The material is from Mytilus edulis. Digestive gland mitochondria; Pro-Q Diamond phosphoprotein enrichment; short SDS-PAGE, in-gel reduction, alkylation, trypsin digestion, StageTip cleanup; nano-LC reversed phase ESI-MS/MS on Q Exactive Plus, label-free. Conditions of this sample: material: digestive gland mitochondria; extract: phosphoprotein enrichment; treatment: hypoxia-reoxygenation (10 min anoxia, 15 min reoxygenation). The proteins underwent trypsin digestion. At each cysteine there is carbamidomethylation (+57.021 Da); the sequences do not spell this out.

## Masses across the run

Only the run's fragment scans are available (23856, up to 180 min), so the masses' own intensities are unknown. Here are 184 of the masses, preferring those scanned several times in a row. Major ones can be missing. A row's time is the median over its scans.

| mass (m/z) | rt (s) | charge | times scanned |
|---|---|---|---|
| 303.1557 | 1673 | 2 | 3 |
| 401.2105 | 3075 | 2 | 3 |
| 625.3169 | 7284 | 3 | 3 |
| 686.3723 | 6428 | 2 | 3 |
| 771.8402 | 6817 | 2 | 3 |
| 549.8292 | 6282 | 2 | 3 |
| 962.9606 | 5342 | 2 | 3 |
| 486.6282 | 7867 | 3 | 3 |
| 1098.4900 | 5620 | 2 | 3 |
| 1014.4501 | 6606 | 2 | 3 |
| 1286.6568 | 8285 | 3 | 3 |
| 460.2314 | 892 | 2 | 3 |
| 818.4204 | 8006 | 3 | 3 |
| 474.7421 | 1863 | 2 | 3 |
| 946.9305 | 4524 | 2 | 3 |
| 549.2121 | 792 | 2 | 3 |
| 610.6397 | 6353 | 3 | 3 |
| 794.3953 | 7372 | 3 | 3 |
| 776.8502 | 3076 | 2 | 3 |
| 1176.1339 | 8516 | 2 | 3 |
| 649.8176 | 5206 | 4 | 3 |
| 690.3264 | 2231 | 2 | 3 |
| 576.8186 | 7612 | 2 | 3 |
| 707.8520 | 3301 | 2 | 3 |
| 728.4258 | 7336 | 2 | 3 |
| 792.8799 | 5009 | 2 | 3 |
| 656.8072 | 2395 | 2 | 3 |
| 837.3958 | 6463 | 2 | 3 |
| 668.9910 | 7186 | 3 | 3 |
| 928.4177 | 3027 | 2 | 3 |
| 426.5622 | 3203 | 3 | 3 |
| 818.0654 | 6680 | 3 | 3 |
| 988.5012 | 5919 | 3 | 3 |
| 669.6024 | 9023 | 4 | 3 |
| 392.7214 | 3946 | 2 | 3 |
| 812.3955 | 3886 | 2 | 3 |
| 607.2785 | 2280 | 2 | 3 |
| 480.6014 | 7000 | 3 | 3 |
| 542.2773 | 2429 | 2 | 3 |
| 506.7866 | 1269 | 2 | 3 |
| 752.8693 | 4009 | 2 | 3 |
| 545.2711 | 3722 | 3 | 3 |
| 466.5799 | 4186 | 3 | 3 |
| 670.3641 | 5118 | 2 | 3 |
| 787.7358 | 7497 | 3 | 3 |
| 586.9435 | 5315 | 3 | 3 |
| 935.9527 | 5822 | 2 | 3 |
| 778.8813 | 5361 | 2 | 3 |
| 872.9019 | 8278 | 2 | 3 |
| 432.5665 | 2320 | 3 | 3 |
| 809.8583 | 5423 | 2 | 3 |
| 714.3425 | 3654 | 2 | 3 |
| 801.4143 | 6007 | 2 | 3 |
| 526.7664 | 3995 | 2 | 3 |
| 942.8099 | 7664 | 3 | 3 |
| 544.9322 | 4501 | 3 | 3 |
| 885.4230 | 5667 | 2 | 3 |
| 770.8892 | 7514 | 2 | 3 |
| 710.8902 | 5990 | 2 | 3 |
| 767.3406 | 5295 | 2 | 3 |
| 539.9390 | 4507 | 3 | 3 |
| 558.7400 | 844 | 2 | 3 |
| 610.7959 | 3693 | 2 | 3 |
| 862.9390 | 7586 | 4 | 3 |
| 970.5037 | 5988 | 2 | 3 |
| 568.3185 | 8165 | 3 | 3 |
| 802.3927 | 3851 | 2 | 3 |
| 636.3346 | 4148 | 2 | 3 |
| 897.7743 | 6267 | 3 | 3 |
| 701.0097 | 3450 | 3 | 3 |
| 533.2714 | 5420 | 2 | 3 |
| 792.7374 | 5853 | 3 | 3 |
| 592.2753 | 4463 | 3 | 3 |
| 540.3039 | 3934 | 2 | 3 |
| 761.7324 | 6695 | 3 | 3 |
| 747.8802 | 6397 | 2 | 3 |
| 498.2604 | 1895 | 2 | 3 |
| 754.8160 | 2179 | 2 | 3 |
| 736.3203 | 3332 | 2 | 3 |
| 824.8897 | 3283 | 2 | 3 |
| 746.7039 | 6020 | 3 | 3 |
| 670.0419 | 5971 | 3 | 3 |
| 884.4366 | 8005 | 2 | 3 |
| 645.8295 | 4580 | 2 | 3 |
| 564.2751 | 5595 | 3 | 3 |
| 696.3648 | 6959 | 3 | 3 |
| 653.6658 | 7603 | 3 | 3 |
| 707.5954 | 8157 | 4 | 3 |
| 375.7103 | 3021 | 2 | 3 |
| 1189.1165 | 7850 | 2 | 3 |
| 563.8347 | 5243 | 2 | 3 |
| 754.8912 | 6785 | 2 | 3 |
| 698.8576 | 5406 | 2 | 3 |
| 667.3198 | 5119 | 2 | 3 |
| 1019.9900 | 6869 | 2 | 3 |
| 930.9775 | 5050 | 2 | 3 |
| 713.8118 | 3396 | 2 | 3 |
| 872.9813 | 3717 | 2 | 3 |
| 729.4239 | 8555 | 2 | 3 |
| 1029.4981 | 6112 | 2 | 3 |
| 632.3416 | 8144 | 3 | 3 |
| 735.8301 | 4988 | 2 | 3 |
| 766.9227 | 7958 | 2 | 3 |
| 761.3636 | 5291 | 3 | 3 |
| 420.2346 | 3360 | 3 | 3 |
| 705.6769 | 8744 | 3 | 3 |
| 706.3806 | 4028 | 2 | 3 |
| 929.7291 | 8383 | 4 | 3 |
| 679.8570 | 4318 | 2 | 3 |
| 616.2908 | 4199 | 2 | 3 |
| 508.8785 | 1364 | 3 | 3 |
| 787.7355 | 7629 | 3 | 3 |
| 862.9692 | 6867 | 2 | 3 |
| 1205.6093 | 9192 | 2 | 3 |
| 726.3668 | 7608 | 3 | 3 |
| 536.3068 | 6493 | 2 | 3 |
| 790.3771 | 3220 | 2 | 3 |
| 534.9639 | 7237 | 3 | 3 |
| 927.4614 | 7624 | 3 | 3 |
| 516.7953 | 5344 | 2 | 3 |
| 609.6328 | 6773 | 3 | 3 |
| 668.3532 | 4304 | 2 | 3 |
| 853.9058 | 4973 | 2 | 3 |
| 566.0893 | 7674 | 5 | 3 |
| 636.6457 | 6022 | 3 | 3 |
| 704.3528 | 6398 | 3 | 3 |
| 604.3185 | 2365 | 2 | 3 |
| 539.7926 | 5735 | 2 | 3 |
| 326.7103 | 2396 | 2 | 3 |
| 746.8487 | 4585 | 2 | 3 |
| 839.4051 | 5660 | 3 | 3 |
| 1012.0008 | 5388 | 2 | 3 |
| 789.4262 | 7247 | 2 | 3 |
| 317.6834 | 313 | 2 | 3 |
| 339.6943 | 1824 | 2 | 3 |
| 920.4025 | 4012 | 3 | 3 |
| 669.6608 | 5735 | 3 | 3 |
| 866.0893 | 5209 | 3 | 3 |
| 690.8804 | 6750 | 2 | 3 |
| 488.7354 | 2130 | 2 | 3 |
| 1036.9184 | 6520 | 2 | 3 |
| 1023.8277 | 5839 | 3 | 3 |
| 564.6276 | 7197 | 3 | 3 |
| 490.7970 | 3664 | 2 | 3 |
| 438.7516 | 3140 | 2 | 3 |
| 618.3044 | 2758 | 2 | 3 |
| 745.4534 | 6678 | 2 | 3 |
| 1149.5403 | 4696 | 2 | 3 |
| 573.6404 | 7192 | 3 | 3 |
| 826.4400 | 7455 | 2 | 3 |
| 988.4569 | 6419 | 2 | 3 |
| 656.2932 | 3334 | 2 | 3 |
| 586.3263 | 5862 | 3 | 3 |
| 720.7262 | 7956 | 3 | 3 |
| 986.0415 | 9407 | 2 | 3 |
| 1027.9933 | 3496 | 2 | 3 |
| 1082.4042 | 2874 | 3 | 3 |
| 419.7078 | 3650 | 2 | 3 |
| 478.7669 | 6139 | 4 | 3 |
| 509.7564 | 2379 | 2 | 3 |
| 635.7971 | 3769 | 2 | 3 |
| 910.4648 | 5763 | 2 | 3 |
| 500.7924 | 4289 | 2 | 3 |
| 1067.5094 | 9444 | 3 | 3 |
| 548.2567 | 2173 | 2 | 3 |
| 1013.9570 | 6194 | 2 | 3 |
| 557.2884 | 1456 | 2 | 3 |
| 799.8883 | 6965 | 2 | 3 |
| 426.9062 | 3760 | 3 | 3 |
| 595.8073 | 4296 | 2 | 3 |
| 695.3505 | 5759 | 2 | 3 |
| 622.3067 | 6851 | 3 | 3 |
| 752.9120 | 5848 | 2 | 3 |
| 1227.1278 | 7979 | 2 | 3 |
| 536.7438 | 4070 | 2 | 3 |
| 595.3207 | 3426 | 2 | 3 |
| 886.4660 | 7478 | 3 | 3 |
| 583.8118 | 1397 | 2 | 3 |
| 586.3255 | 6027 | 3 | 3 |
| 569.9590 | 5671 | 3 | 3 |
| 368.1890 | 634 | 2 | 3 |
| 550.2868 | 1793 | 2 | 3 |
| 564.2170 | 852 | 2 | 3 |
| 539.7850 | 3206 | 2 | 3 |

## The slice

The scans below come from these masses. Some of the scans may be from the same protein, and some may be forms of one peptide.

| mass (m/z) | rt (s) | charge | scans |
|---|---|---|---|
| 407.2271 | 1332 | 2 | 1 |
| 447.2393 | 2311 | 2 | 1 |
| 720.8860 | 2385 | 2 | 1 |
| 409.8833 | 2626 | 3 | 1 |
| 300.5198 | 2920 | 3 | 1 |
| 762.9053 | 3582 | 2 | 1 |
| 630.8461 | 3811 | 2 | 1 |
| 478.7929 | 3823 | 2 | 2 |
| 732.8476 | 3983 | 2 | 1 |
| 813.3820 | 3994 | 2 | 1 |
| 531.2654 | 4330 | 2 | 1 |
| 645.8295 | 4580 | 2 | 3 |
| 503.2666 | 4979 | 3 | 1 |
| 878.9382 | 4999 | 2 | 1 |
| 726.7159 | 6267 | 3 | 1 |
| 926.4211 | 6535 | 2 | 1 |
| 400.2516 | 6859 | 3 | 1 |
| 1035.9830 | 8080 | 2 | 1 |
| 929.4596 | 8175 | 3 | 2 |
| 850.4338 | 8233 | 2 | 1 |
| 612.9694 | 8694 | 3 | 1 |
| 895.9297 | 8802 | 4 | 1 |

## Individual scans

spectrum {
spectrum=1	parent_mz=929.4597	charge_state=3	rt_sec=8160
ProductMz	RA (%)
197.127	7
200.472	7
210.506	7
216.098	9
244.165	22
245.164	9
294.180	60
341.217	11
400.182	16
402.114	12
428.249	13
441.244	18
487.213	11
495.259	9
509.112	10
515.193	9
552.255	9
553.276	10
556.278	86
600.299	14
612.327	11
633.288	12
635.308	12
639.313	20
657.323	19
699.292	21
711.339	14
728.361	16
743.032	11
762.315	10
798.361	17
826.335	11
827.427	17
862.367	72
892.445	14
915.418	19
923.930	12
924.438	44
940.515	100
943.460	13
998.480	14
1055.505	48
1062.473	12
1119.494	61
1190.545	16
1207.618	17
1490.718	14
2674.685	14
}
Likeliest peptide: VLQSPSSQLPPVFDTAGSLYM[Oxidation]EEFK
Match confidence: high, 90%
Protein: Ras GTPase-activating-like protein IQGAP1,Ras GTPase-activating-like protein IQGAP3,Ras GTPase-activating-like protein IQGAP2 (MEDL_30399, A0A8S3S8P5)
Fragment ions:
- 197.127: int PV
- 216.098: int QS
- 294.180: y2
- 341.217: b3
- 400.182: int QSPS
- 428.249: b4
- 556.278: int PPVFD
- 612.327: b6
- 657.323: int PPVFDT
- 699.292: y5
- 798.361: y6-CH4SO
- 827.427: b8
- 862.367: y6
- 915.418: y16-NH3²⁺
- 923.930: y16²⁺
- 940.515: b9
- 998.480: y8-CH4SO
- 1055.505: y9-CH4SO
- 1062.473: y8
- 1119.494: y9
- 1190.545: y10

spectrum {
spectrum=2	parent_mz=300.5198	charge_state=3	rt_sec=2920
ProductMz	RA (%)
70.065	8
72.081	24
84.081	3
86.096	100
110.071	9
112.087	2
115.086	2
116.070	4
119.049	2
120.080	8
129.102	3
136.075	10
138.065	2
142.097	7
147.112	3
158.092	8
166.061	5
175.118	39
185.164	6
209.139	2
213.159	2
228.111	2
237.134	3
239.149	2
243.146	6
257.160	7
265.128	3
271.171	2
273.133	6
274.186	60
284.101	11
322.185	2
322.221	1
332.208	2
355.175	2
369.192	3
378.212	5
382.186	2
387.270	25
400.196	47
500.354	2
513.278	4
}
Likeliest peptide: YHVLLVR
Match confidence: high, 95%
Protein: Ras GTPase-activating-like protein IQGAP1,Ras GTPase-activating-like protein IQGAP3,Ras GTPase-activating-like protein IQGAP2 (MEDL_30399, A0A8S3S8P5)
Fragment ions:
- 72.081: V immonium
- 86.096: L/I immonium
- 110.071: H immonium
- 112.087: R-NH3 immonium
- 136.075: Y immonium
- 158.092: y1-NH3
- 175.118: y1
- 185.164: int VL-CO
- 209.139: int HV-CO
- 213.159: int VL
- 237.134: int HV
- 257.160: y2-NH3
- 273.133: a2
- 274.186: y2
- 382.186: b3-H2O
- 387.270: y3
- 400.196: b3
- 500.354: y4
- 513.278: b4

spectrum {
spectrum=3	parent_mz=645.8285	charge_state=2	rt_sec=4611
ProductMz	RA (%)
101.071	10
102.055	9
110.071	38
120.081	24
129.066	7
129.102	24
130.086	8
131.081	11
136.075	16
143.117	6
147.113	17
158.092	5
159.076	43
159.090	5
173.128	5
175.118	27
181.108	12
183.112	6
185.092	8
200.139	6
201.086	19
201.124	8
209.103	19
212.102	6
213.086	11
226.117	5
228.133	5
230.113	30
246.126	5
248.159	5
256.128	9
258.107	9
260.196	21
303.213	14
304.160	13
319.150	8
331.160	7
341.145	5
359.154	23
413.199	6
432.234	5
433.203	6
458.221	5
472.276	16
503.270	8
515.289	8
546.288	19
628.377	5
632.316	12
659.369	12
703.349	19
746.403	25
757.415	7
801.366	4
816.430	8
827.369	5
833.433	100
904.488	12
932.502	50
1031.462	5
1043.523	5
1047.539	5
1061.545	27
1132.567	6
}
Likeliest peptide: HAQTFSFPDLK
Match confidence: high, 90%
Protein: Synembryn-A (MEDL_45768, A0A8S3TNJ0)
Fragment ions:
- 101.071: Q immonium
- 110.071: H immonium
- 120.081: F immonium
- 129.102: y1-H2O
- 130.086: y1-NH3
- 147.113: y1
- 181.108: a2
- 209.103: b2
- 260.196: y2
- 319.150: b3-H2O
- 472.276: y4
- 801.366: b7-H2O
- 1031.462: b9

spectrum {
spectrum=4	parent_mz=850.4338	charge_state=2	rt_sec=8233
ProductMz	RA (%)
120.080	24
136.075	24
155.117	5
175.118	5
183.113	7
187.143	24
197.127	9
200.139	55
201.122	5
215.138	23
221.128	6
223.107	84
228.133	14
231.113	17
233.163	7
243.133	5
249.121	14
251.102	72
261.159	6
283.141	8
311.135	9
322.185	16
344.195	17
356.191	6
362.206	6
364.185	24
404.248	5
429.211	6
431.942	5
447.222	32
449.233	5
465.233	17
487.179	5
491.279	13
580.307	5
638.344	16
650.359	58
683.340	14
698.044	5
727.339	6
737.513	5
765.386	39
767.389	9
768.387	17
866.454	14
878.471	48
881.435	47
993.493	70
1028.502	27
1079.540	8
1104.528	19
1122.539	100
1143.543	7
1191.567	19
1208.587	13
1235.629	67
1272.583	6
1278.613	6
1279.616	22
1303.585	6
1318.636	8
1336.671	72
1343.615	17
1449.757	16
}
Likeliest peptide: SYLTLEDIDTNIFR
Match confidence: very high, 99%
Protein: ACOT8 (MEDL_21854, A0A8S3RMG4)
Fragment ions:
- 120.080: F immonium
- 136.075: Y immonium
- 175.118: y1
- 187.143: int LT-CO
- 197.127: int LT-H2O
- 215.138: int LT
- 223.107: a2
- 233.163: int IF-CO
- 243.133: int LE
- 251.102: b2
- 261.159: int IF
- 322.185: y2
- 364.185: b3
- 447.222: b4-H2O
- 465.233: b4
- 650.359: y5
- 765.386: y6
- 878.471: y7
- 993.493: y8
- 1104.528: y9-H2O
- 1122.539: y9
- 1235.629: y10
- 1336.671: y11
- 1449.757: y12
Likely co-fragmented peptide: NIQAEEM[Oxidation]VEFSSGLK, charge 2, m/z 849.41; its peaks: b2 228.133, b3 356.191, y4 404.248, y5 491.279, y6 638.344, y7 767.389, y8 866.454

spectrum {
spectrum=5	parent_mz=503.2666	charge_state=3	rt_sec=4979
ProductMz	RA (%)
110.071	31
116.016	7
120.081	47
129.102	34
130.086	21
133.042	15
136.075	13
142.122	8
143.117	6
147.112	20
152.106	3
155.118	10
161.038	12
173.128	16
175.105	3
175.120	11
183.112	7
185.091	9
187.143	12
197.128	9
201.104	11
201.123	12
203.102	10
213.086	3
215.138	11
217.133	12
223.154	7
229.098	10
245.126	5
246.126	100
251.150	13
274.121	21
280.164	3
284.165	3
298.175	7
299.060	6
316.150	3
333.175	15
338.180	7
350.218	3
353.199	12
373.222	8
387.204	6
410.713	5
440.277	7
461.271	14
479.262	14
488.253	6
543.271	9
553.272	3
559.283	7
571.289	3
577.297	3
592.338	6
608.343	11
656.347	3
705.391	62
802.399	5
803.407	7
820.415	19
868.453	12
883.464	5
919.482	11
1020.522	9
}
Likeliest peptide: CILTTVDPFKGEK
Match confidence: very high, 99%
Protein: MOSC domain-containing protein (MEDL_19332, A0A8S3R9P0)
Fragment ions:
- 120.081: F immonium
- 129.102: y1-H2O
- 130.086: y1-NH3
- 133.042: a1
- 147.112: y1
- 173.128: int TV-CO
- 175.105: int TT-CO
- 183.112: int TV-H2O
- 185.091: int DP-CO
- 187.143: int LT-CO
- 197.128: int LT-H2O
- 201.123: int TV
- 203.102: int TT
- 213.086: int DP
- 215.138: int LT
- 217.133: int PF-CO
- 245.126: int PF
- 246.126: a2
- 274.121: b2
- 316.150: y3-NH3
- 333.175: y3
- 353.199: y6²⁺
- 373.222: int PFK
- 387.204: b3
- 410.713: y7²⁺
- 461.271: y4
- 488.253: b4
- 559.283: int PFKGE
- 571.289: b5-H2O
- 608.343: y5
- 705.391: y6
- 802.399: y7-H2O
- 820.415: y7
- 919.482: y8
- 1020.522: y9

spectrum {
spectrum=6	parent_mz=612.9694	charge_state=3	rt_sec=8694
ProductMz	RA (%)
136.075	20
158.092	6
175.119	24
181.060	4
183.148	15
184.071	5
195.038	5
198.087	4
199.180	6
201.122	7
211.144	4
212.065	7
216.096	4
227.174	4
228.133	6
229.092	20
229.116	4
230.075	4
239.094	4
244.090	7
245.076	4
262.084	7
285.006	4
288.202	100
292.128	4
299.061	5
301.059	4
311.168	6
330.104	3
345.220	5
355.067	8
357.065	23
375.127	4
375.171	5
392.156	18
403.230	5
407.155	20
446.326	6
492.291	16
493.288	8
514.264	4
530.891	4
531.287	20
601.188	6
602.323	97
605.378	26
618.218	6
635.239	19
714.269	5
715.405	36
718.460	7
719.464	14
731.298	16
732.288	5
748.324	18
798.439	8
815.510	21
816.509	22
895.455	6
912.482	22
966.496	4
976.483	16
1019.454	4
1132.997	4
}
Likeliest peptide: NNYQDIINM[Oxidation]IAQDIR
Match confidence: very high, 99%
Protein: Ras GTPase-activating-like protein IQGAP1,Ras GTPase-activating-like protein IQGAP3,Ras GTPase-activating-like protein IQGAP2 (MEDL_30399, A0A8S3S8P5)
Fragment ions:
- 136.075: Y immonium
- 158.092: y1-NH3
- 175.119: y1
- 199.180: int II-CO
- 201.122: int DI-CO
- 212.065: b2-NH3
- 216.096: int QD-CO
- 227.174: int II
- 228.133: int IN
- 229.092: b2
- 229.116: int DI
- 244.090: int QD
- 262.084: int NM[Oxidation]
- 288.202: y2
- 292.128: int YQ
- 375.127: b3-NH3
- 375.171: int INM[Oxidation]
- 392.156: b3
- 403.230: y3
- 407.155: int YQD
- 514.264: y4-NH3
- 531.287: y4
- 602.323: y5
- 618.218: b5-NH3
- 635.239: b5
- 715.405: y6
- 731.298: b6-NH3
- 748.324: b6
- 798.439: y7-CH4SO
- 912.482: y8-CH4SO
- 976.483: y8

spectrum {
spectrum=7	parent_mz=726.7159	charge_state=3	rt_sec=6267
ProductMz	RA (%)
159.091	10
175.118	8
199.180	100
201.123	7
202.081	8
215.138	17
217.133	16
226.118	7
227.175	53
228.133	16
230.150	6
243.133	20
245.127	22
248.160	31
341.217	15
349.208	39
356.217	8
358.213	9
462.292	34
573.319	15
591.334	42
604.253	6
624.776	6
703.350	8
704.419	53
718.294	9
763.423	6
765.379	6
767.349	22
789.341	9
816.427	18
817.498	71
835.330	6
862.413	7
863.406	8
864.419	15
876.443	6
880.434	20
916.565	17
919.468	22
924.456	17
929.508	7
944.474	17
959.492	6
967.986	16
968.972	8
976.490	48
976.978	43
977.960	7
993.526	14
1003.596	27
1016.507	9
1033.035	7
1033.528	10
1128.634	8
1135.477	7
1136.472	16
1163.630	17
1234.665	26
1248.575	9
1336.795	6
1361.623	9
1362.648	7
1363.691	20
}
Likeliest peptide: ILNSGSDKEACSVLLELTTK
Match confidence: very high, 99%
Protein: Synembryn-A (MEDL_45768, A0A8S3TNJ0)
Fragment ions:
- 199.180: a2
- 202.081: int NS
- 215.138: int LT
- 227.175: b2
- 228.133: int LN
- 230.150: y2-H2O
- 243.133: int LE
- 248.160: y2
- 341.217: b3
- 349.208: y3
- 356.217: int LLE
- 462.292: y4
- 573.319: y5-H2O
- 591.334: y5
- 704.419: y6
- 817.498: y7
- 916.565: y8
- 919.468: y17²⁺
- 944.474: b9
- 967.986: y18-NH3²⁺
- 976.490: y18²⁺
- 1003.596: y9
- 1016.507: b19²⁺
- 1033.035: y19²⁺
- 1033.528: y19²⁺+i
- 1163.630: y10
- 1234.665: y11
- 1361.623: b13
- 1363.691: y12

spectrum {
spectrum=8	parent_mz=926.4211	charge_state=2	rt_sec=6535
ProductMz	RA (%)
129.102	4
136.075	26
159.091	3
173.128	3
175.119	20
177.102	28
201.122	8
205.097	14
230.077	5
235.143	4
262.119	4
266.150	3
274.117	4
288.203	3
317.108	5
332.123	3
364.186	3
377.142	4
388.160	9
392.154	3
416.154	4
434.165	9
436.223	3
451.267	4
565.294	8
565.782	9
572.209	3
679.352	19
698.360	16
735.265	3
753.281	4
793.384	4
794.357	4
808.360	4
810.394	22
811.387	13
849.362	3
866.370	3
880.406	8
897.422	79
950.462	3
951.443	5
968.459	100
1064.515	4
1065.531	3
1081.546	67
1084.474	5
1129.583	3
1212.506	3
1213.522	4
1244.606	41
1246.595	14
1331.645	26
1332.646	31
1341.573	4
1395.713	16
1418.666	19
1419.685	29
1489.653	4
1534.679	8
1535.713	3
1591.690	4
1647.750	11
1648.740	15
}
Likeliest peptide: GFGGDSSYLASMNNYIR
Match confidence: very high, 99%
Protein: Ras GTPase-activating-like protein IQGAP1,Ras GTPase-activating-like protein IQGAP3,Ras GTPase-activating-like protein IQGAP2 (MEDL_30399, A0A8S3S8P5)
Fragment ions:
- 136.075: Y immonium
- 175.119: y1
- 177.102: a2
- 205.097: b2
- 230.077: int GGD
- 262.119: b3
- 288.203: y2
- 317.108: int GGDS
- 364.186: int SYL
- 377.142: int FGGD
- 392.154: int NNY
- 416.154: b5-H2O
- 434.165: b5
- 451.267: y3
- 679.352: y5
- 753.281: b8-H2O
- 810.394: y6
- 866.370: b9-H2O
- 880.406: y7-NH3
- 897.422: y7
- 950.462: y8-H2O
- 951.443: y8-NH3
- 968.459: y8
- 1064.515: y9-NH3
- 1081.546: y9
- 1244.606: y10
- 1331.645: y11
- 1332.646: y11+i
- 1418.666: y12
- 1647.750: y15
- 1648.740: y15+i

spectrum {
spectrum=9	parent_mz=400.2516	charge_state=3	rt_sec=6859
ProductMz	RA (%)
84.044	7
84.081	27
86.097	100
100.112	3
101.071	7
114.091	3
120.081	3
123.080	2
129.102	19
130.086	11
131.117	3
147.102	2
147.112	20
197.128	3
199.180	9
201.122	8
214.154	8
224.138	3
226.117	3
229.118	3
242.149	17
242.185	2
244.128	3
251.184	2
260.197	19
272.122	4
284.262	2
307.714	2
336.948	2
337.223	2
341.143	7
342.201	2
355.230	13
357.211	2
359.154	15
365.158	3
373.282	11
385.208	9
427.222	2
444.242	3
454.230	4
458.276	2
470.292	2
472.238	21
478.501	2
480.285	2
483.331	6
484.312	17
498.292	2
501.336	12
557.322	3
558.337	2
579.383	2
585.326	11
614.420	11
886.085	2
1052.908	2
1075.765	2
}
Likeliest peptide: DKDLLLQLLK
Match confidence: very high, 99%
Protein: Ras GTPase-activating-like protein IQGAP1,Ras GTPase-activating-like protein IQGAP3,Ras GTPase-activating-like protein IQGAP2 (MEDL_30399, A0A8S3S8P5)
Fragment ions:
- 84.044: Q-NH3 immonium
- 84.081: K-NH3 immonium
- 86.097: L/I immonium
- 101.071: Q immonium
- 129.102: y1-H2O
- 130.086: y1-NH3
- 147.112: y1
- 201.122: int DL-CO
- 214.154: int LQ-CO
- 226.117: b2-H2O
- 229.118: int DL
- 242.149: int LQ
- 242.185: y2-H2O
- 244.128: b2
- 260.197: y2
- 307.714: y5²⁺
- 341.143: b3-H2O
- 342.201: int DLL
- 355.230: int LLQ
- 357.211: int KDL
- 359.154: b3
- 373.282: y3
- 444.242: a4
- 454.230: b4-H2O
- 470.292: int KDLL
- 472.238: b4
- 484.312: y4-NH3
- 501.336: y4
- 585.326: b5
- 614.420: y5

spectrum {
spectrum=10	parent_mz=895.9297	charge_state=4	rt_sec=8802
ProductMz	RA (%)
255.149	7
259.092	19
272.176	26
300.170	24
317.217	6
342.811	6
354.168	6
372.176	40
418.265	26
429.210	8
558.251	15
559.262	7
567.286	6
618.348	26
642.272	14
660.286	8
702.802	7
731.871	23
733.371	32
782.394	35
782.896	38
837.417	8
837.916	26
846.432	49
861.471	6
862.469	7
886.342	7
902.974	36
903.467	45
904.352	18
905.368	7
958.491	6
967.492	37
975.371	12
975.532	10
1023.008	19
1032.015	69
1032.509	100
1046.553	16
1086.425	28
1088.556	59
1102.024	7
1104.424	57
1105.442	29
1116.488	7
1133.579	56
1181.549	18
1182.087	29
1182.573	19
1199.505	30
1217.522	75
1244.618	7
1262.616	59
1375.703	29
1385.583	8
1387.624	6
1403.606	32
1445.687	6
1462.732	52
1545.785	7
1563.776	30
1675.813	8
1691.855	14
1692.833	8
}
Likeliest peptide: EKETGDEDAELWIEEIQTSIESANKDAETGLK isolated at M+2
Match confidence: very high, 99%
Protein: Ras GTPase-activating-like protein IQGAP1,Ras GTPase-activating-like protein IQGAP3,Ras GTPase-activating-like protein IQGAP2 (MEDL_30399, A0A8S3S8P5)
Fragment ions:
- 259.092: int EE
- 272.176: int LW-CO
- 300.170: int LW
- 317.217: y3
- 354.168: int IEE-H2O
- 372.176: int IEE
- 418.265: y4
- 429.210: int ELW
- 558.251: int WIEE
- 567.286: y11²⁺
- 618.348: y6
- 642.272: b6-H2O
- 660.286: b6
- 731.871: y14²⁺
- 733.371: y7
- 782.394: y15²⁺
- 782.896: y15²⁺+i
- 837.417: y16-H2O²⁺
- 837.916: y16-NH3²⁺
- 846.432: y16²⁺
- 861.471: y8
- 862.469: y8+i
- 886.342: b8-H2O
- 902.974: y17²⁺
- 904.352: b8
- 958.491: y9-NH3
- 967.492: y18²⁺
- 975.371: b9
- 1023.008: y19-H2O²⁺
- 1032.015: y19²⁺
- 1032.509: y19²⁺+i
- 1046.553: y10
- 1086.425: b10-H2O
- 1088.556: y20²⁺
- 1104.424: b10
- 1133.579: y11
- 1199.505: b11-H2O
- 1217.522: b11
- 1244.618: y12-H2O
- 1262.616: y12
- 1375.703: y13
- 1385.583: b12-H2O
- 1403.606: b12
- 1445.687: y14-NH3
- 1462.732: y14
- 1545.785: y15-H2O
- 1563.776: y15
- 1691.855: y16

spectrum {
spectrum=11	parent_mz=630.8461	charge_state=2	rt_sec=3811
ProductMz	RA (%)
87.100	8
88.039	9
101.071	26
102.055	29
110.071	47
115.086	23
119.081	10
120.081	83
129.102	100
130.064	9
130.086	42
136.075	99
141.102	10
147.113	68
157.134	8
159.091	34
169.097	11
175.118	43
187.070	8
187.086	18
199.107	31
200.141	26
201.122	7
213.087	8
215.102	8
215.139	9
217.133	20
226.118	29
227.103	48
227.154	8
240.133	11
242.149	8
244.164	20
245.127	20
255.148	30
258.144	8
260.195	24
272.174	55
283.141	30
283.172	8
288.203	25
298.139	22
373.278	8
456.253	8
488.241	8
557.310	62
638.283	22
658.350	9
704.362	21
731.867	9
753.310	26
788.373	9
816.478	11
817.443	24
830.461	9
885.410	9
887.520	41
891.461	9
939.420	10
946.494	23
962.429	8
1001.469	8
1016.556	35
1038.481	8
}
Likeliest peptide: FPEAAEKDILK
Match confidence: very high, 99%
Protein: Ras GTPase-activating-like protein IQGAP1,Ras GTPase-activating-like protein IQGAP3,Ras GTPase-activating-like protein IQGAP2 (MEDL_30399, A0A8S3S8P5)
Fragment ions:
- 88.039: D immonium
- 102.055: E immonium
- 120.081: F immonium
- 129.102: y1-H2O
- 130.086: y1-NH3
- 147.113: y1
- 217.133: a2
- 245.127: b2
- 260.195: y2
- 298.139: int PEA
- 373.278: y3
- 557.310: y10²⁺
- 816.478: y7
- 887.520: y8
- 1016.556: y9

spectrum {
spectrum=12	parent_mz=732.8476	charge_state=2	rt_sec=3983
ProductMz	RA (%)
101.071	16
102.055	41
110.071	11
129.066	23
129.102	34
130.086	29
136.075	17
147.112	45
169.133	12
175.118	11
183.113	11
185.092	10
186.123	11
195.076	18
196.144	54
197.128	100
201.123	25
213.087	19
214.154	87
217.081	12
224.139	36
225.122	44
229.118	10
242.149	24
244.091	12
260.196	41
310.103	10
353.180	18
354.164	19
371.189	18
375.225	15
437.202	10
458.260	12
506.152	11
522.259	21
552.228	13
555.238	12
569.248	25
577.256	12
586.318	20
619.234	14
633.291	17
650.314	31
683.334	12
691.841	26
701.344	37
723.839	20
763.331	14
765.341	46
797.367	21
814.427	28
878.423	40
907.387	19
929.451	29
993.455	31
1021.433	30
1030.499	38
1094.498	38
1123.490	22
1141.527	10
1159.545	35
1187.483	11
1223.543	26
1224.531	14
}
Likeliest peptide: QLETDLDQM[Oxidation]DIK
Match confidence: very high, 99%
Protein: Ras GTPase-activating-like protein IQGAP1,Ras GTPase-activating-like protein IQGAP3,Ras GTPase-activating-like protein IQGAP2 (MEDL_30399, A0A8S3S8P5)
Fragment ions:
- 101.071: a1
- 102.055: E immonium
- 129.102: y1-H2O
- 130.086: y1-NH3
- 147.112: y1
- 201.123: int DL-CO
- 214.154: a2
- 217.081: int TD
- 224.139: b2-H2O
- 225.122: b2-NH3
- 229.118: int DL
- 242.149: b2
- 244.091: int DQ
- 260.196: y2
- 353.180: b3-H2O
- 354.164: b3-NH3
- 371.189: b3
- 375.225: y3
- 458.260: y4-CH4SO
- 506.152: int DQM[Oxidation]D
- 522.259: y4
- 569.248: b5-H2O
- 586.318: y5-CH4SO
- 633.291: y5-NH3
- 650.314: y5
- 701.344: y6-CH4SO
- 723.839: precursor-H2O²⁺
- 765.341: y6
- 797.367: b7-H2O
- 814.427: y7-CH4SO
- 878.423: y7
- 929.451: y8-CH4SO
- 993.455: y8
- 1030.499: y9-CH4SO
- 1094.498: y9
- 1159.545: y10-CH4SO
- 1187.483: b10-H2O
- 1223.543: y10

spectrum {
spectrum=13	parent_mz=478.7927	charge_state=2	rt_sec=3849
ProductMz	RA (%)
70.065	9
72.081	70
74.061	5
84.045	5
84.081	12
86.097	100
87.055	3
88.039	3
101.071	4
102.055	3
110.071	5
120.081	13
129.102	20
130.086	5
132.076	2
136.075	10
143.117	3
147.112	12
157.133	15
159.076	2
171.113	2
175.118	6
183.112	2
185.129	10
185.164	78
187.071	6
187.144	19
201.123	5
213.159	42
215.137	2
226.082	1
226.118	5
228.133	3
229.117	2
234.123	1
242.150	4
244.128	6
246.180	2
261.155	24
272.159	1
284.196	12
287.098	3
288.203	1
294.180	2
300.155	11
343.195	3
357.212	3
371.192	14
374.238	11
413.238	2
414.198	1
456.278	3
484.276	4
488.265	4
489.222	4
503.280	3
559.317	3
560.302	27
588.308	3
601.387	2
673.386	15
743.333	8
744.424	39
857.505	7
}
Likeliest peptide: VLAIGEINK
Match confidence: very high, 99%
Protein: Ras GTPase-activating-like protein IQGAP1,Ras GTPase-activating-like protein IQGAP3,Ras GTPase-activating-like protein IQGAP2 (MEDL_30399, A0A8S3S8P5)
Fragment ions:
- 72.081: V immonium
- 84.045: E-H2O immonium
- 84.081: K-NH3 immonium
- 86.097: L/I immonium
- 87.055: N immonium
- 102.055: E immonium
- 129.102: y1-H2O
- 130.086: y1-NH3
- 143.117: int IG-CO
- 147.112: y1
- 157.133: int LA-CO
- 159.076: int GE-CO
- 171.113: int IG
- 185.129: int LA
- 185.164: a2
- 187.071: int GE
- 213.159: b2
- 228.133: int IN
- 242.150: int AIG
- 244.128: y2-NH3
- 261.155: y2
- 284.196: b3
- 300.155: int IGE
- 357.212: y3-NH3
- 371.192: int AIGE
- 374.238: y3
- 413.238: int IGEI
- 414.198: int GEIN
- 503.280: y4
- 560.302: y5
- 673.386: y6
- 744.424: y7
- 857.505: y8

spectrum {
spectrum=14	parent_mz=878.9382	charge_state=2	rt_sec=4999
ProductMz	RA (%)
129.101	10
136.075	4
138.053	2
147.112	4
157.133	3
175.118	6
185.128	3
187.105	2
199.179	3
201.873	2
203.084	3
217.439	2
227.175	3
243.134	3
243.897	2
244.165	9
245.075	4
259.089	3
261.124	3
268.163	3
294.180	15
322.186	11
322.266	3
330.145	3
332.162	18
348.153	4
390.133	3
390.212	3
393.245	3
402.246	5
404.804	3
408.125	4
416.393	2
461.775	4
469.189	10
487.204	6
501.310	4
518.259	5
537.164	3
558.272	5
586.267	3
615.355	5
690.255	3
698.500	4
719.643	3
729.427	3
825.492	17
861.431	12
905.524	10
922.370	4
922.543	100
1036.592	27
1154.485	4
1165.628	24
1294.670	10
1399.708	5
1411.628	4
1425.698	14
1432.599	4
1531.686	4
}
Likeliest peptide: ALM[Oxidation]MEENPPLNVVQR
Match confidence: very high, 99%
Protein: Ras GTPase-activating-like protein IQGAP1,Ras GTPase-activating-like protein IQGAP3,Ras GTPase-activating-like protein IQGAP2 (MEDL_30399, A0A8S3S8P5)
Fragment ions:
- 157.133: a2
- 175.118: y1
- 185.128: b2
- 261.124: int LM[Oxidation]
- 268.163: b3-CH4SO
- 332.162: b3
- 390.133: int MEE
- 402.246: y3
- 408.125: int M[Oxidation]ME
- 461.775: y8²⁺
- 501.310: y4
- 537.164: int M[Oxidation]MEE
- 615.355: y5
- 825.492: y7
- 905.524: y8-NH3
- 922.543: y8
- 1036.592: y9
- 1165.628: y10
- 1294.670: y11
- 1425.698: y12

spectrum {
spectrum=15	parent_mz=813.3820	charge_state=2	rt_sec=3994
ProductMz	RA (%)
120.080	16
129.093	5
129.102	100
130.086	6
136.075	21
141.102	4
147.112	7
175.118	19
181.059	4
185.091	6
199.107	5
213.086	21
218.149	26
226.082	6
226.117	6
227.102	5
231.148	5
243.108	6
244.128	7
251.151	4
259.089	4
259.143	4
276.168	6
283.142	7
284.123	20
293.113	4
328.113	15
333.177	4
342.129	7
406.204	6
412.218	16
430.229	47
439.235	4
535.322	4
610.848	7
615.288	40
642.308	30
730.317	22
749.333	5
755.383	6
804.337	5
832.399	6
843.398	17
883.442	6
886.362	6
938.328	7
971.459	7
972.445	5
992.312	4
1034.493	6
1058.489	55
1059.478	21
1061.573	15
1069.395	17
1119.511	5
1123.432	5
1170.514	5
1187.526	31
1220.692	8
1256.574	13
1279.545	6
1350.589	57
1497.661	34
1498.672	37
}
Likeliest peptide: KFYESQIDYYNR
Match confidence: very high, 99%
Protein: Ras GTPase-activating-like protein IQGAP1,Ras GTPase-activating-like protein IQGAP3,Ras GTPase-activating-like protein IQGAP2 (MEDL_30399, A0A8S3S8P5)
Fragment ions:
- 120.080: F immonium
- 136.075: Y immonium
- 175.118: y1
- 259.143: b2-NH3
- 276.168: b2
- 439.235: b3
- 615.288: y4
- 730.317: y5
- 749.333: y11²⁺
- 843.398: y6
- 971.459: y7
- 1058.489: y8
- 1170.514: y9-NH3
- 1187.526: y9
- 1350.589: y10
- 1497.661: y11
- 1498.672: y11+i

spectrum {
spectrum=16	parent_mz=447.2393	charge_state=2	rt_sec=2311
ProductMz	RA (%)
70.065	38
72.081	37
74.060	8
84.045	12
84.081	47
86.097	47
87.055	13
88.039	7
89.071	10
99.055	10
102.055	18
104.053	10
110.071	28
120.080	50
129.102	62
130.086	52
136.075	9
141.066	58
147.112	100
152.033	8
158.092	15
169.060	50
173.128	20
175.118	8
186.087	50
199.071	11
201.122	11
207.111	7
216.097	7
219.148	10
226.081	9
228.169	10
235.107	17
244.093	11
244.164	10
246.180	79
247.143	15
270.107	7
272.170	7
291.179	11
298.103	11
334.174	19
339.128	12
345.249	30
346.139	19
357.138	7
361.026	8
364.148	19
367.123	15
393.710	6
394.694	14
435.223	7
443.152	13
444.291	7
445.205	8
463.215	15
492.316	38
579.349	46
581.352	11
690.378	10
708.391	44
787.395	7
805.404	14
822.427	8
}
Likeliest peptide: ANESFVVK
Match confidence: very high, 99%
Protein: Ras GTPase-activating-like protein IQGAP1,Ras GTPase-activating-like protein IQGAP3,Ras GTPase-activating-like protein IQGAP2 (MEDL_30399, A0A8S3S8P5)
Fragment ions:
- 72.081: V immonium
- 84.045: E-H2O immonium
- 84.081: K-NH3 immonium
- 87.055: N immonium
- 102.055: E immonium
- 120.080: F immonium
- 129.102: y1-H2O
- 130.086: y1-NH3
- 147.112: y1
- 158.092: a2
- 169.060: b2-NH3
- 186.087: b2
- 207.111: int SF-CO
- 216.097: int NE-CO
- 219.148: int FV-CO
- 226.081: int NE-H2O
- 228.169: y2-H2O
- 235.107: int SF
- 244.093: int NE
- 246.180: y2
- 247.143: int FV
- 298.103: b3-NH3
- 334.174: int SFV
- 345.249: y3
- 346.139: int ESF-H2O
- 364.148: int ESF
- 463.215: int ESFV
- 492.316: y4
- 579.349: y5
- 690.378: y6-H2O
- 708.391: y6
- 805.404: y7-NH3
- 822.427: y7

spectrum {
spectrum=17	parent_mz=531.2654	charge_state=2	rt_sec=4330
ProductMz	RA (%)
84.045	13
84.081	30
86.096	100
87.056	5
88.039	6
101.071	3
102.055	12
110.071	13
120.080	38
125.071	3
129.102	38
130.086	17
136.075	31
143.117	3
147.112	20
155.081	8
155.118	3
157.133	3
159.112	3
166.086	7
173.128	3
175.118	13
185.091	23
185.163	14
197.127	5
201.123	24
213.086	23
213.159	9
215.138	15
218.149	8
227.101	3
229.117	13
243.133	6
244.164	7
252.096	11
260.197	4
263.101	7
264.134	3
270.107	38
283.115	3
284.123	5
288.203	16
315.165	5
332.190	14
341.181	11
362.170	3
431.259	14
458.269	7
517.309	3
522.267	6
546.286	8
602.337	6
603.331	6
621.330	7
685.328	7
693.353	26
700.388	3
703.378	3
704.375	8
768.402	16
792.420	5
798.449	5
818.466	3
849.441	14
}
Likeliest peptide: DPGVFDVNAK
Match confidence: very high, 99%
Protein: Ras GTPase-activating-like protein IQGAP1,Ras GTPase-activating-like protein IQGAP3,Ras GTPase-activating-like protein IQGAP2 (MEDL_30399, A0A8S3S8P5)
Fragment ions:
- 84.081: K-NH3 immonium
- 87.056: N immonium
- 88.039: a1
- 120.080: F immonium
- 129.102: y1-H2O
- 130.086: y1-NH3
- 147.112: y1
- 185.091: a2
- 201.123: y2-NH3
- 213.086: b2
- 218.149: y2
- 252.096: b3-H2O
- 270.107: b3
- 315.165: y3-NH3
- 332.190: y3
- 362.170: int VFD
- 431.259: y4
- 546.286: y5
- 693.353: y6
- 792.420: y7
- 849.441: y8

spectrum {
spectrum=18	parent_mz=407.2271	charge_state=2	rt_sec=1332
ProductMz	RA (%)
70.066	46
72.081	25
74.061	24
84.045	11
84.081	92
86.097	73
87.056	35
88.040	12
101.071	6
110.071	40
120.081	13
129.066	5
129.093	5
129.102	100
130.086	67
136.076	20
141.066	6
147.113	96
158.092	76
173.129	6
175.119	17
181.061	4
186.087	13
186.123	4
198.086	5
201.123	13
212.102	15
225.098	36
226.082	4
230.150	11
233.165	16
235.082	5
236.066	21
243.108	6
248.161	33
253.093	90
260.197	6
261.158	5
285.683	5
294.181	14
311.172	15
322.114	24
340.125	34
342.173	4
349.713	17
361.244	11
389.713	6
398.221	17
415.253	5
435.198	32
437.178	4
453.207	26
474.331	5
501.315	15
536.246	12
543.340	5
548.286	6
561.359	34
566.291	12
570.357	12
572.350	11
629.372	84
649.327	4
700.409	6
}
Likeliest peptide: DHSLLTK
Match confidence: very high, 99%
Protein: Ras GTPase-activating-like protein IQGAP1,Ras GTPase-activating-like protein IQGAP3,Ras GTPase-activating-like protein IQGAP2 (MEDL_30399, A0A8S3S8P5)
Fragment ions:
- 74.061: T immonium
- 84.081: K-NH3 immonium
- 86.097: L/I immonium
- 88.040: a1
- 110.071: H immonium
- 129.102: y1-H2O
- 130.086: y1-NH3
- 147.113: y1
- 173.129: int SL-CO
- 201.123: int SL
- 225.098: a2
- 230.150: y2-H2O
- 235.082: b2-H2O
- 248.161: y2
- 253.093: b2
- 322.114: b3-H2O
- 340.125: b3
- 349.713: y6²⁺
- 361.244: y3
- 398.221: precursor-H2O²⁺
- 415.253: int SLLT
- 435.198: b4-H2O
- 453.207: b4
- 474.331: y4
- 548.286: b5-H2O
- 561.359: y5
- 566.291: b5
- 649.327: b6-H2O

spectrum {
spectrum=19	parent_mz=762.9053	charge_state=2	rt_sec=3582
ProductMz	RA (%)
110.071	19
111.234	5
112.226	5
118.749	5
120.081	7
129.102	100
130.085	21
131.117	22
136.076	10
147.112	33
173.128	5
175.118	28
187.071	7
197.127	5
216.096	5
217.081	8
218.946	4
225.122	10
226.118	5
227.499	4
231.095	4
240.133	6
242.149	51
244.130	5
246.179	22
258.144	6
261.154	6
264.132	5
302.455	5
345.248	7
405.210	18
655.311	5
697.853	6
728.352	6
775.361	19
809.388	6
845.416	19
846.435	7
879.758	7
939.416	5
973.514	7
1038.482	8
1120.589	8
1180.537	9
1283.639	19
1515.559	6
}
Likeliest peptide: LQYFKDNEAAVVK
Match confidence: very high, 99%
Protein: Ras GTPase-activating-like protein IQGAP1,Ras GTPase-activating-like protein IQGAP3,Ras GTPase-activating-like protein IQGAP2 (MEDL_30399, A0A8S3S8P5)
Fragment ions:
- 120.081: F immonium
- 129.102: y1-H2O
- 130.085: y1-NH3
- 136.076: Y immonium
- 147.112: y1
- 225.122: b2-NH3
- 242.149: b2
- 246.179: y2
- 345.248: y3
- 405.210: b3
- 697.853: y12-NH3²⁺
- 845.416: y8
- 973.514: y9
- 1038.482: b8
- 1120.589: y10
- 1180.537: b10
- 1283.639: y11

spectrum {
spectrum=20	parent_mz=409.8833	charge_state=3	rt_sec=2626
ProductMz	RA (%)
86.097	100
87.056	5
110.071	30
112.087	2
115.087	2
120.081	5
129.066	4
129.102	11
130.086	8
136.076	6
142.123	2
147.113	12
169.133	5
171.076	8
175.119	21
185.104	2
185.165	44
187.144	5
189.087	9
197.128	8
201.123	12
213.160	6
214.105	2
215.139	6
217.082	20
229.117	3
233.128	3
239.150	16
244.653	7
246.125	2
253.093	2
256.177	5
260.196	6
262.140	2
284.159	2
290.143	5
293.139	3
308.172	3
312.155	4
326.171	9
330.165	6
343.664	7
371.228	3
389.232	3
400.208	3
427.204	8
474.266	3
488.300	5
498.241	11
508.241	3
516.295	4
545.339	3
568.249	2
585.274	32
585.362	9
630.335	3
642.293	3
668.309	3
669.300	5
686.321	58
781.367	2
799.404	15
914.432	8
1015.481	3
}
Likeliest peptide: VITDITSAHDR
Match confidence: very high, 99%
Protein: Ras GTPase-activating-like protein IQGAP1,Ras GTPase-activating-like protein IQGAP3,Ras GTPase-activating-like protein IQGAP2 (MEDL_30399, A0A8S3S8P5)
Fragment ions:
- 86.097: L/I immonium
- 110.071: H immonium
- 112.087: R-NH3 immonium
- 171.076: int TS-H2O
- 175.119: y1
- 185.165: a2
- 187.144: int IT-CO
- 189.087: int TS
- 197.128: int IT-H2O
- 201.123: int DI-CO
- 213.160: b2
- 214.105: y3²⁺
- 215.139: int IT
- 217.082: int TD
- 229.117: int DI
- 253.093: int HD
- 290.143: y2
- 293.139: y5²⁺
- 312.155: int ITD-H2O
- 330.165: int ITD
- 343.664: y6²⁺
- 400.208: y7²⁺
- 427.204: y3
- 498.241: y4
- 508.241: y9²⁺
- 568.249: y5-NH3
- 585.274: y5
- 668.309: y6-H2O
- 669.300: y6-NH3
- 686.321: y6
- 799.404: y7
- 914.432: y8
- 1015.481: y9

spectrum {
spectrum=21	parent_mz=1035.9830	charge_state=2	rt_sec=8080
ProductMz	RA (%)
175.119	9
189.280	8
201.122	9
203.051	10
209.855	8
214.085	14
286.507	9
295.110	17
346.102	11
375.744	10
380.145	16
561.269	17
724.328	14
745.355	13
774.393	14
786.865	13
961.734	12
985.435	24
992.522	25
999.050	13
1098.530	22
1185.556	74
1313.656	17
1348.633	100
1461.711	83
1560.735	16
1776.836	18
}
Likeliest peptide: FM[Oxidation]ESVIYSLFNYGSNQR
Match confidence: very high, 99%
Protein: Ras GTPase-activating-like protein IQGAP1,Ras GTPase-activating-like protein IQGAP3,Ras GTPase-activating-like protein IQGAP2 (MEDL_30399, A0A8S3S8P5)
Fragment ions:
- 175.119: y1
- 201.122: int SL
- 295.110: b2
- 561.269: y5
- 724.328: y6
- 985.435: y8
- 1098.530: y9
- 1185.556: y10
- 1348.633: y11
- 1461.711: y12
- 1776.836: y15

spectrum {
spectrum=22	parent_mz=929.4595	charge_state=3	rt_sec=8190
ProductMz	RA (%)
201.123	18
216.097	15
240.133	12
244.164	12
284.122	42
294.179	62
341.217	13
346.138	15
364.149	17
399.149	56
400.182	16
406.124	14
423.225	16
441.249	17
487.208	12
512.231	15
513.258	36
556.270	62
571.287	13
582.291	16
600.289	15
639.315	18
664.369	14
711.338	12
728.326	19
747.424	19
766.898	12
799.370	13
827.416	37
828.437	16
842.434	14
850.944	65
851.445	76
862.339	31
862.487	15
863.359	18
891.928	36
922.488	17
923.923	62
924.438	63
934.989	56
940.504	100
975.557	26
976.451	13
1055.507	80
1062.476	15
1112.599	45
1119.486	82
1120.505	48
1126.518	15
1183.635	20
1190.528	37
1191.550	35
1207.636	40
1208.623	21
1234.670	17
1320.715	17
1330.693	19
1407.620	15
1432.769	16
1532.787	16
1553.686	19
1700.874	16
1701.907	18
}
Same precursor as scan 1. The peaks in common include scan 1's b3, b8, b9, y2, y8, y9, y10 and y16²⁺.
Likeliest peptide: VLQSPSSQLPPVFDTAGSLYM[Oxidation]EEFK
Match confidence: high, 90%
Protein: Ras GTPase-activating-like protein IQGAP1,Ras GTPase-activating-like protein IQGAP3,Ras GTPase-activating-like protein IQGAP2 (MEDL_30399, A0A8S3S8P5)
Fragment ions:
- 216.097: int AGS
- 294.179: y2
- 341.217: b3
- 346.138: int FDT-H2O
- 364.149: int FDT
- 400.182: int QSPS
- 406.124: int M[Oxidation]EE
- 423.225: y3
- 441.249: int PPVF
- 556.270: int PPVFD
- 827.416: b8
- 891.928: y16-CH4SO²⁺
- 922.488: b9-H2O
- 923.923: y16²⁺
- 940.504: b9
- 1062.476: y8
- 1119.486: y9
- 1190.528: y10
- 1553.686: y13
Likely co-fragmented peptide: GSITSVQAIYVPADDLTDPAPATTFAHLDATTVLSR, charge 4, m/z 929.48; its peaks: y10 1112.599, y11 1183.635, y12 1330.693, y14 1532.787, y16 1700.874

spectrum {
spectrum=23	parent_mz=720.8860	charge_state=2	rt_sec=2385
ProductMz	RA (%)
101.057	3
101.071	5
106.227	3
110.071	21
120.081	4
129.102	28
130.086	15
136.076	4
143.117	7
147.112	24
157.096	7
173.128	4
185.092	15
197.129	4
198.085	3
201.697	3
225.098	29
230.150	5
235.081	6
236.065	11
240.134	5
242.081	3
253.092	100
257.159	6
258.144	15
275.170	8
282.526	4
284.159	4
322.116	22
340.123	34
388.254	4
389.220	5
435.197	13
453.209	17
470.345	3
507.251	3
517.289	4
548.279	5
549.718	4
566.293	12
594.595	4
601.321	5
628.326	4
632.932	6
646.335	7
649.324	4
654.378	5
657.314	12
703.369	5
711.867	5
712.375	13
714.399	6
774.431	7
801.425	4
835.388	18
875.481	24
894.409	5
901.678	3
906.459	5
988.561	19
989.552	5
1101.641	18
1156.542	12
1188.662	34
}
Relative to scan 18, this peptide measures about 627.32 Da heavier. Recurring here: scan 18's b2, b3, b4, b5 and y1. Shifted by that mass: scan 18's y2 to 875.481 (y7 here), y3 to 988.561 (y8 here), y4 to 1101.641 (y9 here), y5 to 1188.662 (y10 here).
Likeliest peptide: DHSLLTKEEIQK
Match confidence: very high, 99%
Protein: Ras GTPase-activating-like protein IQGAP1,Ras GTPase-activating-like protein IQGAP3,Ras GTPase-activating-like protein IQGAP2 (MEDL_30399, A0A8S3S8P5)
Fragment ions:
- 101.071: Q immonium
- 110.071: H immonium
- 129.102: y1-H2O
- 130.086: y1-NH3
- 147.112: y1
- 225.098: a2
- 230.150: int TK
- 235.081: b2-H2O
- 253.092: b2
- 257.159: y2-H2O
- 258.144: y2-NH3
- 275.170: y2
- 322.116: b3-H2O
- 340.123: b3
- 388.254: y3
- 389.220: b7-H2O²⁺
- 435.197: b4-H2O
- 453.209: b4
- 517.289: y4
- 548.279: b5-H2O
- 566.293: b5
- 628.326: y5-H2O
- 646.335: y5
- 649.324: b6-H2O
- 654.378: y11-H2O²⁺
- 711.867: precursor-H2O²⁺
- 712.375: precursor-NH3²⁺
- 774.431: y6
- 875.481: y7
- 906.459: b8-H2O
- 988.561: y8
- 1101.641: y9
- 1188.662: y10

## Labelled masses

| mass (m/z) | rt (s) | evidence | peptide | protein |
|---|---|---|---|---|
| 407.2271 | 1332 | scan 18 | DHSLLTK | Ras GTPase-activating-like protein IQGAP1,Ras GTPase-activating-like protein IQGAP3,Ras GTPase-activating-like protein IQGAP2 (A0A8S3S8P5) |
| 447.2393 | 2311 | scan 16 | ANESFVVK | Ras GTPase-activating-like protein IQGAP1,Ras GTPase-activating-like protein IQGAP3,Ras GTPase-activating-like protein IQGAP2 (A0A8S3S8P5) |
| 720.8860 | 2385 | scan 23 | DHSLLTKEEIQK | Ras GTPase-activating-like protein IQGAP1,Ras GTPase-activating-like protein IQGAP3,Ras GTPase-activating-like protein IQGAP2 (A0A8S3S8P5) |
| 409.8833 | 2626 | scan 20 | VITDITSAHDR | Ras GTPase-activating-like protein IQGAP1,Ras GTPase-activating-like protein IQGAP3,Ras GTPase-activating-like protein IQGAP2 (A0A8S3S8P5) |
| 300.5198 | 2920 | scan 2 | YHVLLVR | Ras GTPase-activating-like protein IQGAP1,Ras GTPase-activating-like protein IQGAP3,Ras GTPase-activating-like protein IQGAP2 (A0A8S3S8P5) |
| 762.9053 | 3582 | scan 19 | LQYFKDNEAAVVK | Ras GTPase-activating-like protein IQGAP1,Ras GTPase-activating-like protein IQGAP3,Ras GTPase-activating-like protein IQGAP2 (A0A8S3S8P5) |
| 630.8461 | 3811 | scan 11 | FPEAAEKDILK | Ras GTPase-activating-like protein IQGAP1,Ras GTPase-activating-like protein IQGAP3,Ras GTPase-activating-like protein IQGAP2 (A0A8S3S8P5) |
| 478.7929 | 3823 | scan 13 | VLAIGEINK | Ras GTPase-activating-like protein IQGAP1,Ras GTPase-activating-like protein IQGAP3,Ras GTPase-activating-like protein IQGAP2 (A0A8S3S8P5) |
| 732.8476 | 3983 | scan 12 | QLETDLDQM[Oxidation]DIK | Ras GTPase-activating-like protein IQGAP1,Ras GTPase-activating-like protein IQGAP3,Ras GTPase-activating-like protein IQGAP2 (A0A8S3S8P5) |
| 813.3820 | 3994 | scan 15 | KFYESQIDYYNR | Ras GTPase-activating-like protein IQGAP1,Ras GTPase-activating-like protein IQGAP3,Ras GTPase-activating-like protein IQGAP2 (A0A8S3S8P5) |
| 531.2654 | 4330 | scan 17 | DPGVFDVNAK | Ras GTPase-activating-like protein IQGAP1,Ras GTPase-activating-like protein IQGAP3,Ras GTPase-activating-like protein IQGAP2 (A0A8S3S8P5) |
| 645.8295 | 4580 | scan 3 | HAQTFSFPDLK | Synembryn-A (A0A8S3TNJ0) |
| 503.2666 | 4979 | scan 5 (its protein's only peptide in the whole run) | CILTTVDPFKGEK | MOSC domain-containing protein (A0A8S3R9P0) (rests on one peptide) |
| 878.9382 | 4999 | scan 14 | ALM[Oxidation]MEENPPLNVVQR | Ras GTPase-activating-like protein IQGAP1,Ras GTPase-activating-like protein IQGAP3,Ras GTPase-activating-like protein IQGAP2 (A0A8S3S8P5) |
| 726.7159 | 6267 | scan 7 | ILNSGSDKEACSVLLELTTK | Synembryn-A (A0A8S3TNJ0) |
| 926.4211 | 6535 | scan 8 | GFGGDSSYLASMNNYIR | Ras GTPase-activating-like protein IQGAP1,Ras GTPase-activating-like protein IQGAP3,Ras GTPase-activating-like protein IQGAP2 (A0A8S3S8P5) |
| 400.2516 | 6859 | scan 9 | DKDLLLQLLK | Ras GTPase-activating-like protein IQGAP1,Ras GTPase-activating-like protein IQGAP3,Ras GTPase-activating-like protein IQGAP2 (A0A8S3S8P5) |
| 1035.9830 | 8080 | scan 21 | FM[Oxidation]ESVIYSLFNYGSNQR | Ras GTPase-activating-like protein IQGAP1,Ras GTPase-activating-like protein IQGAP3,Ras GTPase-activating-like protein IQGAP2 (A0A8S3S8P5) |
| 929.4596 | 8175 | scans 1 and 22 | VLQSPSSQLPPVFDTAGSLYM[Oxidation]EEFK | Ras GTPase-activating-like protein IQGAP1,Ras GTPase-activating-like protein IQGAP3,Ras GTPase-activating-like protein IQGAP2 (A0A8S3S8P5) |
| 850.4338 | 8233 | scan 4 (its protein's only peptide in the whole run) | SYLTLEDIDTNIFR | ACOT8 (A0A8S3RMG4) (rests on one peptide) |
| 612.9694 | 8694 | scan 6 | NNYQDIINM[Oxidation]IAQDIR | Ras GTPase-activating-like protein IQGAP1,Ras GTPase-activating-like protein IQGAP3,Ras GTPase-activating-like protein IQGAP2 (A0A8S3S8P5) |
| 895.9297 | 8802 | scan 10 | EKETGDEDAELWIEEIQTSIESANKDAETGLK isolated at M+2 | Ras GTPase-activating-like protein IQGAP1,Ras GTPase-activating-like protein IQGAP3,Ras GTPase-activating-like protein IQGAP2 (A0A8S3S8P5) |

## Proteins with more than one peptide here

- Scans 1, 2, 6, 8, 9, 10, 11, 12, 13, 14, 15, 16, 17, 18, 19, 20, 21, 22 and 23: 18 peptides of Ras GTPase-activating-like protein IQGAP1,Ras GTPase-activating-like protein IQGAP3,Ras GTPase-activating-like protein IQGAP2 (MEDL_30399, A0A8S3S8P5). These scans cover residues 196-205, 288-312, 348-356, 388-394, 400-431, 507-529, 535-542, 620-632, 648-662, 696-707, 784-800, 941-951, 1006-1022, 1247-1261, 1289-1300 and 1372-1381 of its 1441 residues.
- Scans 3 and 7: 2 peptides of Synembryn-A (MEDL_45768, A0A8S3TNJ0). These scans cover residues 10-40 of its 549 residues.